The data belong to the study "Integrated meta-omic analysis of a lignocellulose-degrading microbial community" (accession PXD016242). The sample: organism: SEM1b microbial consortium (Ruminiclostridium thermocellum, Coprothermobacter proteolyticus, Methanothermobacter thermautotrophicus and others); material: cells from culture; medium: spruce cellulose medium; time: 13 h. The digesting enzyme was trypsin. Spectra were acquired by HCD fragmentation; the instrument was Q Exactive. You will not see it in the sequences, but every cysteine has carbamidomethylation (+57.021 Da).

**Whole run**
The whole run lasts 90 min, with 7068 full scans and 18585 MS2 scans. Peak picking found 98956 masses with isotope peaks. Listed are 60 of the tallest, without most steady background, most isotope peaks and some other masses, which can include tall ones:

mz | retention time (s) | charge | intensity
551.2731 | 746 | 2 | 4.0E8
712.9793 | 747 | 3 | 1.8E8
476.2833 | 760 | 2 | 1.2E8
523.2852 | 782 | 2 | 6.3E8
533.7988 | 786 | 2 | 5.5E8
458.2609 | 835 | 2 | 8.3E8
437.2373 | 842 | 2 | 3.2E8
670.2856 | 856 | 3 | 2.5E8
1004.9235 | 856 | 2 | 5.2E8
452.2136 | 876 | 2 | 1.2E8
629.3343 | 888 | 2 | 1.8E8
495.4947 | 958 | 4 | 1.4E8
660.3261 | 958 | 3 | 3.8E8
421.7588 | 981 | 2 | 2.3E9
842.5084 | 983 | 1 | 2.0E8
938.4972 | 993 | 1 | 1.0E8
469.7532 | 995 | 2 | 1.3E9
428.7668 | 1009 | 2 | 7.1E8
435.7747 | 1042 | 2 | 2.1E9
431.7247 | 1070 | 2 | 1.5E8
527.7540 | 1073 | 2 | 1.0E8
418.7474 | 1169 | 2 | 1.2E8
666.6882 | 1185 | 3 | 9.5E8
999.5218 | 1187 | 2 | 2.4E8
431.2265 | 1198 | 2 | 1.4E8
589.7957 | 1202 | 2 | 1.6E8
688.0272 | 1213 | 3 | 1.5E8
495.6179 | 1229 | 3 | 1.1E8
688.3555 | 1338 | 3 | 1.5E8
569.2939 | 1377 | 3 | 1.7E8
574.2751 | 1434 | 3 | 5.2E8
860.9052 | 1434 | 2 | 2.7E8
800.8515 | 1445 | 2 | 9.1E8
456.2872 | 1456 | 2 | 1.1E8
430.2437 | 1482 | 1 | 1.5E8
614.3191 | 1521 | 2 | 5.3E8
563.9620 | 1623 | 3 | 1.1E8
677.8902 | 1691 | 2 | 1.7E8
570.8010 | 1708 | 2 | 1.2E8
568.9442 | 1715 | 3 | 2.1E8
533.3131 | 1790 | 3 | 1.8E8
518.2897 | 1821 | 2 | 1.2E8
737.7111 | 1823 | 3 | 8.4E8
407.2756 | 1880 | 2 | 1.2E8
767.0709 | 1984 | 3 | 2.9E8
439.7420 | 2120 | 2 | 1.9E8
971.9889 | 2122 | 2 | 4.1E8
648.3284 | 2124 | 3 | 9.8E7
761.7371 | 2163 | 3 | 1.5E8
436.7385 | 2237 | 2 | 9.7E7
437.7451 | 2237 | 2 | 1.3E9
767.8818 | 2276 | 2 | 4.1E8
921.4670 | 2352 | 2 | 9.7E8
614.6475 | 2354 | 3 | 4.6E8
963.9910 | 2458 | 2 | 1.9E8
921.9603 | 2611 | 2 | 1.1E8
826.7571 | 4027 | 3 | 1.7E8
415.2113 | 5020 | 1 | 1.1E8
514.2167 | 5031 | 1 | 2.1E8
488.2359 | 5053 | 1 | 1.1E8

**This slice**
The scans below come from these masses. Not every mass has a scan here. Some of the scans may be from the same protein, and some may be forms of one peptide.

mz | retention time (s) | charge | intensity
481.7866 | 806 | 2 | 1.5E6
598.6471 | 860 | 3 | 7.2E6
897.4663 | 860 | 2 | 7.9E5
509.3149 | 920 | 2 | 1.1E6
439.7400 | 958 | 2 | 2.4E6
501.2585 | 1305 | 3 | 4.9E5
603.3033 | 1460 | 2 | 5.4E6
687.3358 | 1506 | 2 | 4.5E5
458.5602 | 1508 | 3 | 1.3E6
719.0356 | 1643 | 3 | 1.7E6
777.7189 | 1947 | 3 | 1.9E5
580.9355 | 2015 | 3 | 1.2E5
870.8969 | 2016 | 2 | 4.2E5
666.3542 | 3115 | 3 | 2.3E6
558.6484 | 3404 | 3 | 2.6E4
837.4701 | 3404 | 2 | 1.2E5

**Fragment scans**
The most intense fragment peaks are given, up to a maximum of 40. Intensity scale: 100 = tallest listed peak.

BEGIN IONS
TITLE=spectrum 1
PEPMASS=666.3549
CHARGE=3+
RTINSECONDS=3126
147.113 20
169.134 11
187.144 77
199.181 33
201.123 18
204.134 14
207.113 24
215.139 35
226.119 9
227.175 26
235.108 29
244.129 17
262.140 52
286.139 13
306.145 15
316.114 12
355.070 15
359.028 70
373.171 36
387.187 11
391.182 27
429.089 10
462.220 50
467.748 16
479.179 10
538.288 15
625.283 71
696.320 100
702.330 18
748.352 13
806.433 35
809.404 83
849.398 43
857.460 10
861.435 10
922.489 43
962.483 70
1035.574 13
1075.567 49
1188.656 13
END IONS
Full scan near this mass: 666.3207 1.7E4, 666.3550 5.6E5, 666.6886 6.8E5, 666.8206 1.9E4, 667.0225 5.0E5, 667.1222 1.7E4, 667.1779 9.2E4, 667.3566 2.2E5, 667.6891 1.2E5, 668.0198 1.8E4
Marked peaks: {"y1 +K": 147.113, "y2 +D": 262.140, "y3 +E": 391.182, "y4 +A": 462.220, "y5 +Y": 625.283, "y6 +A": 696.320, "y7 +L": 809.404, "y8 +L": 922.489, "y9 +L": 1035.574, "b2 +TL": 215.139, "b6": 702.330, "b7 +F": 849.398, "b8 +I": 962.483, "b9 +L": 1075.567, "b9++": 538.288, "b10 +L": 1188.656, "y2-H2O": 244.129, "y3-H2O": 373.171, "a2": 187.144, "internal IL-CO": 199.181, "internal AY-CO": 207.113, "internal IL": 227.175, "internal AY": 235.108, "internal AYA": 306.145, "internal AED": 316.114, "internal YAED": 479.179}
Assignment: TLEDKDFILLLAYAEDK
Confidence: 99%
Close rivals: nothing close
Protein: Ferredoxin domain containing protein (COPRO5265_0514, B5Y7X5, Coprothermobacter proteolyticus)

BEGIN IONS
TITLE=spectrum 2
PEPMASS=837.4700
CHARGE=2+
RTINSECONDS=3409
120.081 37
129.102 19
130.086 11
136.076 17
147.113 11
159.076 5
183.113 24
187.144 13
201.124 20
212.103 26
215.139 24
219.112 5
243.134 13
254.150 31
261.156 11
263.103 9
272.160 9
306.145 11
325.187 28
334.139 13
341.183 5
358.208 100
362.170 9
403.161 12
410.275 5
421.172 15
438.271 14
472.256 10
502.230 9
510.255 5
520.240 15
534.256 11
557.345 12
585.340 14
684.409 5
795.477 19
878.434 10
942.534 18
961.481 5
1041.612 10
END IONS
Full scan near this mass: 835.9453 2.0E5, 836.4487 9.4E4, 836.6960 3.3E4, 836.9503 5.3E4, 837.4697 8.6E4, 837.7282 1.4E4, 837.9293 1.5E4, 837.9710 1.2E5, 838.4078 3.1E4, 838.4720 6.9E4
Marked peaks: {"y1 +K": 147.113, "y2 +N": 261.156, "y3 +P": 358.208, "y7": 795.477, "y8 +F": 942.534, "y9 +V": 1041.612, "b2 +IS": 201.124, "b3 +A": 272.160, "b5 +FD": 534.256, "y1-H2O": 129.102, "y1-NH3": 130.086, "y3-NH3": 341.183, "b2-H2O": 183.113, "b3-H2O": 254.150, "internal SA": 159.076, "internal PN": 212.103, "internal AF": 219.112, "internal FD": 263.103, "internal SAF": 306.145, "internal PNL": 325.187, "internal AFD": 334.139, "internal FDV": 362.170, "internal SAFD": 421.172, "internal PNLI": 438.271, "internal FPNL": 472.256, "Imm-F": 120.081}
Assignment: ISAFDVVFPNLIPNK
Confidence: 99%
Close rivals: nothing close
Protein: Phosphoribosylaminoimidazole-succinocarboxamide synthase (purC, A3DJF4, Acetivibrio thermocellus)

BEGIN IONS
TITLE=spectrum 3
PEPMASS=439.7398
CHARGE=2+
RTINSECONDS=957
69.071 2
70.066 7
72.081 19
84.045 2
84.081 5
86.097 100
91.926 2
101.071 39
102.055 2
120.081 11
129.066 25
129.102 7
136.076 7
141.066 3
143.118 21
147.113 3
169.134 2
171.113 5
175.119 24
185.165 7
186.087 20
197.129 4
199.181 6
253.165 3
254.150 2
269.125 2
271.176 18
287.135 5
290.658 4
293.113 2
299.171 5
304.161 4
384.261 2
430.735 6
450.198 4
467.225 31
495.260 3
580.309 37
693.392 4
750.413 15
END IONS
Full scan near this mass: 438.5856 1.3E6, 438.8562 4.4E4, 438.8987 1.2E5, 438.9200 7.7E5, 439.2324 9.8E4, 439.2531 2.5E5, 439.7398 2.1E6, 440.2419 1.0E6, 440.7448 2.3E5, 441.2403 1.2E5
Marked peaks: {"y1 +R": 175.119, "y2 +E": 304.161, "y3 +Y": 467.225, "y4 +I": 580.309, "y4++": 290.658, "y5 +L": 693.392, "y6 +G": 750.413, "b2 +GA": 129.066, "b3 +G": 186.087, "b4 +L": 299.171, "y2-NH3": 287.135, "y3-NH3": 450.198, "a2": 101.071, "a4": 271.176, "p-H2O++": 430.735, "internal GL-CO": 143.118, "internal GL": 171.113, "internal YE": 293.113, "Imm-E-H2O": 84.045, "Imm-L/I": 86.097, "Imm-E": 102.055, "Imm-Y": 136.076}
Assignment: GAGLIYER
Confidence: 99%
Close rivals: nothing close
Protein: NADH-quinone oxidoreductase subunit E (nuoE, L7VQT7, Thermoclostridium stercorarium)

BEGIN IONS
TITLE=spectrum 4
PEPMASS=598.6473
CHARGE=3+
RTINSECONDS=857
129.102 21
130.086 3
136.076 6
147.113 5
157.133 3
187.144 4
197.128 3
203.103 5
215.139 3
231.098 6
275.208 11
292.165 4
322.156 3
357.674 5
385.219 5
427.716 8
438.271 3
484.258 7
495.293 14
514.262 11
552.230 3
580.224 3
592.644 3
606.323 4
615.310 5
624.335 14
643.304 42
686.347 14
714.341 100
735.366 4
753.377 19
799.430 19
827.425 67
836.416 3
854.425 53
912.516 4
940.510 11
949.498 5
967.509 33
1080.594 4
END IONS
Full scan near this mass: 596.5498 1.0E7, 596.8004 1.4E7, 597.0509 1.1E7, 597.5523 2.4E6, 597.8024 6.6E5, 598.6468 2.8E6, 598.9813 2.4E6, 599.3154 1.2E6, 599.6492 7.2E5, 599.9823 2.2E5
Marked peaks: {"y1 +K": 147.113, "y2 +K": 275.208, "y3 +Y": 438.271, "y4 +G": 495.293, "y5 +E": 624.335, "y6 +E": 753.377, "y7 +T": 854.425, "y7++": 427.716, "y8 +L": 967.509, "y8++": 484.258, "y9 +I": 1080.594, "b3 +RVE": 385.219, "b4 +E": 514.262, "b5 +E": 643.304, "b5++": 322.156, "b6 +A": 714.341, "b6++": 357.674, "b7 +I": 827.425, "b8 +L": 940.510, "y1-H2O": 129.102, "y1-NH3": 130.086, "y5-H2O": 606.323, "y6-H2O": 735.366, "y7-H2O": 836.416, "y8-H2O": 949.498, "a5": 615.310, "a6": 686.347, "a7": 799.430, "a8": 912.516, "p-H2O+++": 592.644, "internal LT-CO": 187.144, "internal LT-H2O": 197.128, "internal TE-CO": 203.103, "internal LT": 215.139, "internal TE": 231.098, "internal YK": 292.165, "Imm-Y": 136.076}
Assignment: RVEEEAILTEEGYKK
Confidence: 99%
Close rivals: nothing close
Protein: Transcription elongation factor GreA (greA, B5Y9H5, Coprothermobacter proteolyticus)

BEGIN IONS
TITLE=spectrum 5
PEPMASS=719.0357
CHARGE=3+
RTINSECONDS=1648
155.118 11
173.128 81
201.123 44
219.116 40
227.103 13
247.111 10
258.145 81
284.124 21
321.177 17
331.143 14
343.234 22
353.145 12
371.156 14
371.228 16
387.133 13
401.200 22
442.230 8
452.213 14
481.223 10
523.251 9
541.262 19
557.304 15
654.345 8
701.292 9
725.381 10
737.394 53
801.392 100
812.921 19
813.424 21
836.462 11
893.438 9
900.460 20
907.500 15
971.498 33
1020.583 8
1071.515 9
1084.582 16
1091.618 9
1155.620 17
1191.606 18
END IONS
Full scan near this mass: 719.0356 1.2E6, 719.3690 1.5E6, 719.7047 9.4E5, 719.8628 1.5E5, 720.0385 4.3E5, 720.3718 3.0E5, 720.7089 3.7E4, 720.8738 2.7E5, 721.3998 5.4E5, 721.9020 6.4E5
Marked peaks: {"y3 +SSK": 321.177, "y5 +HV": 557.304, "y7 +PM(ox)": 801.392, "y7++": 401.200, "y8 +V": 900.460, "y9 +A": 971.498, "y10 +I": 1084.582, "y11 +A": 1155.620, "y16++": 812.921, "b2 +SL": 201.123, "b3 +G": 258.145, "b4 +L": 371.228, "b11": 1071.515, "y7-CH4SO": 737.394, "y8-CH4SO": 836.462, "y9-CH4SO": 907.500, "y10-CH4SO": 1020.583, "y11-CH4SO": 1091.618, "a2": 173.128, "a4": 343.234, "internal PE": 227.103, "internal PEG": 284.124, "internal GLC": 331.143, "internal PEGS": 371.156, "internal CPE": 387.133, "internal VPM(ox)H": 481.223, "internal PEGSVA": 541.262, "y16++ iso1": 813.424}
Assignment: SLGLCPEGSVAIAVPM(ox)HVSSK
Confidence: 99%
Close rivals: nothing close
Protein: Ferredoxin domain containing protein (COPRO5265_0514, B5Y7X5, Coprothermobacter proteolyticus)

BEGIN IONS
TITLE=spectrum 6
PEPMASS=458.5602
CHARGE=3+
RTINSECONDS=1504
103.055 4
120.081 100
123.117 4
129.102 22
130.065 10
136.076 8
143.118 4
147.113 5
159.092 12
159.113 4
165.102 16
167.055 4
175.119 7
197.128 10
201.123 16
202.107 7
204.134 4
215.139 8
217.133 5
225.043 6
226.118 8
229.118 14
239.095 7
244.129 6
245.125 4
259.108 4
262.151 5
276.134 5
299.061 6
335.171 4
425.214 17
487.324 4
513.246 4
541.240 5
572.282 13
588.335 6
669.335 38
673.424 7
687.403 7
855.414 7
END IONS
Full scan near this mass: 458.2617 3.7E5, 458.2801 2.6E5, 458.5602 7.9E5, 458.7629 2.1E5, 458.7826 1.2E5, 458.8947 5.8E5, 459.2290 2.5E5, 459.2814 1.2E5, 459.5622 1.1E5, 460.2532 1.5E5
Marked peaks: {"y1 +R": 175.119, "y2 +S": 262.151, "y3 +Y": 425.214, "y4 +F": 572.282, "y5 +P": 669.335, "y5++": 335.171, "y6 +W": 855.414, "b2 +FQ": 276.134, "y2-NH3": 245.125, "b2-NH3": 259.108, "internal DK": 244.129, "Imm-F": 120.081, "Imm-Y": 136.076, "Imm-W": 159.092}
Assignment: FQDKWPFYSR
Confidence: 99%
Close rivals: nothing close
Protein: Ferredoxin domain containing protein (COPRO5265_0514, B5Y7X5, Coprothermobacter proteolyticus)

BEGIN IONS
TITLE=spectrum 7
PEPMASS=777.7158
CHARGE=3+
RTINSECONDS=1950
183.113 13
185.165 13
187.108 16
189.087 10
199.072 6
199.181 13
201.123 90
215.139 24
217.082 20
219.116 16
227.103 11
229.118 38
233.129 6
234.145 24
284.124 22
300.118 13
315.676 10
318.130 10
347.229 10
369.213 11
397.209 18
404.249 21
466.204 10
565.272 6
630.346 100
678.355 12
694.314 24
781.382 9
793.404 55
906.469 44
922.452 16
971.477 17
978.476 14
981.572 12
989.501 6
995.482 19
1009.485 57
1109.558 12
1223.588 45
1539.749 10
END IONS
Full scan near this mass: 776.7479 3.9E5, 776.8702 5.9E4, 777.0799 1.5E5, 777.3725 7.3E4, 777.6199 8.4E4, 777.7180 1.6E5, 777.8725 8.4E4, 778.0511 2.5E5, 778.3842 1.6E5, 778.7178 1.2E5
Marked peaks: {"y2 +SK": 234.145, "y3 +L": 347.229, "y4 +G": 404.249, "y6 +PE": 630.346, "y6++": 315.676, "y7 +Y": 793.404, "y7++": 397.209, "y8 +E": 922.452, "y9 +S": 1009.485, "b2 +DI": 229.118, "b6": 694.314, "b8 +VI": 906.469, "b11 +TTD": 1223.588, "b9-H2O": 989.501, "a2": 201.123, "internal VS": 187.108, "internal TD-CO": 189.087, "internal TD-H2O": 199.072, "internal IT": 215.139, "internal TD": 217.082, "internal PE": 227.103, "internal PEG": 284.124, "internal TTD-H2O": 300.118, "internal TTD": 318.130, "internal VDNH": 466.204}
Assignment: DIVDNHVITTDVSEYPEGLSK
Confidence: 99%
Close rivals: nothing close
Protein: Phosphoribosylaminoimidazole-succinocarboxamide synthase (purC, A3DJF4, Acetivibrio thermocellus)

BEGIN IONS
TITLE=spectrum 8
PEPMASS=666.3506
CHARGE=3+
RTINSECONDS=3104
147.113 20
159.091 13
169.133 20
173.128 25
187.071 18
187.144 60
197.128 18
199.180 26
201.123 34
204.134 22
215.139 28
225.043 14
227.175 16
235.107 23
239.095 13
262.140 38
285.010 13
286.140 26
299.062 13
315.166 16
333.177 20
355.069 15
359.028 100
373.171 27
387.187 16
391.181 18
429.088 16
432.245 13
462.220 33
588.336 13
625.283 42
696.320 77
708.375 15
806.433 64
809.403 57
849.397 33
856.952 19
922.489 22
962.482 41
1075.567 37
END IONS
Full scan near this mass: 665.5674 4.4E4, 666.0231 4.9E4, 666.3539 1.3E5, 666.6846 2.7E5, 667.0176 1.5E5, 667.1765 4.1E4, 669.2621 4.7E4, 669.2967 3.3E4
The same precursor as scan 1 and at about the same time. Recurring here: scan 1's y1, y2, y3, y4, y5, y6, y7 and y8.
Marked peaks: {"y1 +K": 147.113, "y2 +D": 262.140, "y3 +E": 391.181, "y4 +A": 462.220, "y5 +Y": 625.283, "y6 +A": 696.320, "y7 +L": 809.403, "y8 +L": 922.489, "b2 +TL": 215.139, "b7": 849.397, "b8 +I": 962.482, "b9 +L": 1075.567, "y3-H2O": 373.171, "b2-H2O": 197.128, "a2": 187.144, "internal IL-CO": 199.180, "internal IL": 227.175, "internal AY": 235.107}
Assignment: TLEDKDFILLLAYAEDK
Confidence: 90%
Close rivals: nothing close
Protein: Ferredoxin domain containing protein (COPRO5265_0514, B5Y7X5, Coprothermobacter proteolyticus)

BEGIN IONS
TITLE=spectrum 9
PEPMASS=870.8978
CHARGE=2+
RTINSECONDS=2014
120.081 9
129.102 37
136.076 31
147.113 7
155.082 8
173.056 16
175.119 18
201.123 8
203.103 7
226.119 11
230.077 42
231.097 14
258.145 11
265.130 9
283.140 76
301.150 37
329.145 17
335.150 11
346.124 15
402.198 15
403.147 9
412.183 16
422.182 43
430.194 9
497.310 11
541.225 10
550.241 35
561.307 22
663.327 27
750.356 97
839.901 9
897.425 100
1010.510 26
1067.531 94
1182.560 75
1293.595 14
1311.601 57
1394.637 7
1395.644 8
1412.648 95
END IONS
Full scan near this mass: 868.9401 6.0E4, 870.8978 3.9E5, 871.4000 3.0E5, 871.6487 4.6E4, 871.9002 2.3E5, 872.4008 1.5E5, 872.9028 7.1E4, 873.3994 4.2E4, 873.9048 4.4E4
Marked peaks: {"y1 +R": 175.119, "y2 +C": 335.150, "y3 +S": 422.182, "y4 +Q": 550.241, "y5 +L": 663.327, "y6 +S": 750.356, "y7 +F": 897.425, "y8 +L": 1010.510, "y9 +G": 1067.531, "y10 +D": 1182.560, "y11 +E": 1311.601, "y12 +T": 1412.648, "b2 +GD": 173.056, "b3 +G": 230.077, "b4 +V": 329.145, "b5 +T": 430.194, "y11-H2O": 1293.595, "y12-H2O": 1394.637, "b5-H2O": 412.183, "b6-H2O": 541.225, "a4": 301.150, "a5": 402.198, "internal VT": 201.123, "internal TE-CO": 203.103, "internal TE": 231.097, "internal GVT": 258.145, "internal TED": 346.124, "internal TEDG": 403.147, "Imm-F": 120.081, "y12-H2O iso1": 1395.644}
Assignment: GDGVTEDGLFSLQSCR
Confidence: 99%
Close rivals: nothing close
Protein: NADH-quinone oxidoreductase subunit E (nuoE, L7VQT7, Thermoclostridium stercorarium)

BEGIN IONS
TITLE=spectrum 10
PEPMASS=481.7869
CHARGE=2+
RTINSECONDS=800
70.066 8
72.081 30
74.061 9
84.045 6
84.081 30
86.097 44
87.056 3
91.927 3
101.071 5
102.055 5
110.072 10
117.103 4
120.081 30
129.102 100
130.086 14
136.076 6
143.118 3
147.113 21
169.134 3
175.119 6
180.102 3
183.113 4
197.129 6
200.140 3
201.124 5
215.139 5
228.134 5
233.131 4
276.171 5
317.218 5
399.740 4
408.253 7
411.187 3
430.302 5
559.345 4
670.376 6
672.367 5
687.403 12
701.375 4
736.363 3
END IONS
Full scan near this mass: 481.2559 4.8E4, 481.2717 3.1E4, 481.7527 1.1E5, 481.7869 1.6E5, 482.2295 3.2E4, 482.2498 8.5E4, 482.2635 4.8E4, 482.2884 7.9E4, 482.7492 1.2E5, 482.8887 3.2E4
Marked peaks: {"y1 +K": 147.113, "y3 +GL": 317.218, "y4 +L": 430.302, "y5 +E": 559.345, "y6 +Q": 687.403, "y7++ +K": 408.253, "b2 +FK": 276.171, "y1-H2O": 129.102, "y1-NH3": 130.086, "y6-NH3": 670.376, "y7-NH3++": 399.740, "Imm-E-H2O": 84.045, "Imm-K-NH3": 84.081, "Imm-L/I": 86.097, "Imm-Q": 101.071, "Imm-E": 102.055, "Imm-F": 120.081}
Assignment: FKQELGLK
Confidence: 98%
Close rivals: nothing close
Protein: NADH-quinone oxidoreductase subunit E (nuoE, L7VQT7, Thermoclostridium stercorarium)

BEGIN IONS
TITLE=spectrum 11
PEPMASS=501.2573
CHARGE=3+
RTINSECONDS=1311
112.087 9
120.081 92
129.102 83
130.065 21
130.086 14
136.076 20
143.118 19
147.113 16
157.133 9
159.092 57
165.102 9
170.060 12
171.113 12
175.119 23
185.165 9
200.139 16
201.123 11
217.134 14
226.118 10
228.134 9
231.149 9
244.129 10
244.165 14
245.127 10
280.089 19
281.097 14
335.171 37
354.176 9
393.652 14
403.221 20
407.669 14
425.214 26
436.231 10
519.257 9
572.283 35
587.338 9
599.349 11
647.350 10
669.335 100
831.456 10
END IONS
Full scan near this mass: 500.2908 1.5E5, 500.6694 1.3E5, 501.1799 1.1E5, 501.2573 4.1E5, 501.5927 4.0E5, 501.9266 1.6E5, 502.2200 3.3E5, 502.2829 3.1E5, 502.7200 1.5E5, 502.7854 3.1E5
Relative to scan 6, this peptide measures about 128.09 Da heavier. Shared peaks include that scan's y1, y3, y4, y5 and y5++.
Marked peaks: {"y1 +R": 175.119, "y3 +YS": 425.214, "y4 +F": 572.283, "y5 +P": 669.335, "y5++": 335.171, "b4": 519.257, "b5 +K": 647.350, "y2-NH3": 245.127, "internal DK": 244.129, "Imm-R-NH3": 112.087, "Imm-F": 120.081, "Imm-Y": 136.076, "Imm-W": 159.092}
Assignment: KFQDKWPFYSR
Confidence: 99%
Close rivals: nothing close
Protein: Ferredoxin domain containing protein (COPRO5265_0514, B5Y7X5, Coprothermobacter proteolyticus)

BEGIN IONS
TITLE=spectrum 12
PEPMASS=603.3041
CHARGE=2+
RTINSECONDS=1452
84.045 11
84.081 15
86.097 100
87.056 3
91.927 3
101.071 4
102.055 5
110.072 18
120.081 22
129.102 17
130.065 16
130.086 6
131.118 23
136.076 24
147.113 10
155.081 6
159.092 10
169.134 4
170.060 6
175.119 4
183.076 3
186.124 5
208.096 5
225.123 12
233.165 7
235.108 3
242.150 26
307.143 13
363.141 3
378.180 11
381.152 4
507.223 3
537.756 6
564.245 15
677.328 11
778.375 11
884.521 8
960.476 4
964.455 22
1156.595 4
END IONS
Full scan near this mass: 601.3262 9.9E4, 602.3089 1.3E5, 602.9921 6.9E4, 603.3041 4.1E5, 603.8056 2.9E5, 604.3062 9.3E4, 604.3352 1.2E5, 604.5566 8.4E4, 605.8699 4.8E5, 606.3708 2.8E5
Marked peaks: {"y1 +K": 147.113, "y2 +C": 307.143, "y3 +A": 378.180, "y4 +E": 507.223, "y5 +G": 564.245, "y6 +L": 677.328, "y7 +T": 778.375, "y8 +W": 964.455, "b2 +IQ": 242.150, "y1-H2O": 129.102, "y1-NH3": 130.086, "y9-H2O++": 537.756, "b2-NH3": 225.123, "Imm-E-H2O": 84.045, "Imm-K-NH3": 84.081, "Imm-L/I": 86.097, "Imm-Q": 101.071, "Imm-E": 102.055, "Imm-W": 159.092}
Assignment: IQWTLGEACK
Confidence: 99%
Close rivals: nothing close
Protein: Ferredoxin domain containing protein (COPRO5265_0514, B5Y7X5, Coprothermobacter proteolyticus)

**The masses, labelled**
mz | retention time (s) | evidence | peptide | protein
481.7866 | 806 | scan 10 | FKQELGLK | nuoE
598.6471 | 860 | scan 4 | RVEEEAILTEEGYKK | greA
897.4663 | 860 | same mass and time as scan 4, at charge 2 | RVEEEAILTEEGYKK | greA
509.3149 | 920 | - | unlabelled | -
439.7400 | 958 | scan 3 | GAGLIYER | nuoE
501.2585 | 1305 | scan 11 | KFQDKWPFYSR | Ferredoxin domain containing protein (B5Y7X5)
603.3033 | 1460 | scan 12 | IQWTLGEACK | Ferredoxin domain containing protein (B5Y7X5)
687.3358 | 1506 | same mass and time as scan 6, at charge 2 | FQDKWPFYSR | Ferredoxin domain containing protein (B5Y7X5)
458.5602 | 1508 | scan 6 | FQDKWPFYSR | Ferredoxin domain containing protein (B5Y7X5)
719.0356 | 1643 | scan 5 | SLGLCPEGSVAIAVPM(ox)HVSSK | Ferredoxin domain containing protein (B5Y7X5)
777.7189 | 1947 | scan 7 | DIVDNHVITTDVSEYPEGLSK | purC
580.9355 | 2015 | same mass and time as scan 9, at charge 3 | GDGVTEDGLFSLQSCR | nuoE
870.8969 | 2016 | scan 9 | GDGVTEDGLFSLQSCR | nuoE
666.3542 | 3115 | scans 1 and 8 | TLEDKDFILLLAYAEDK | Ferredoxin domain containing protein (B5Y7X5)
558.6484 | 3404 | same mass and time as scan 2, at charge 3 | ISAFDVVFPNLIPNK | purC
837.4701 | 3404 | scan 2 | ISAFDVVFPNLIPNK | purC

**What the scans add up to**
- Scans 1, 5, 6, 8, 11 and 12: 5 peptides of Ferredoxin domain containing protein (COPRO5265_0514, B5Y7X5, Coprothermobacter proteolyticus). These scans cover residues 33-43, 47-63 and 114-144 of its 156 residues.
- Scans 2 and 7: 2 peptides of Phosphoribosylaminoimidazole-succinocarboxamide synthase (purC, A3DJF4, Acetivibrio thermocellus). These scans cover residues 37-51 and 68-88 of its 294 residues.
- Scans 3, 9 and 10: 3 peptides of NADH-quinone oxidoreductase subunit E (nuoE, L7VQT7, Thermoclostridium stercorarium). These scans cover residues 97-128 of its 165 residues.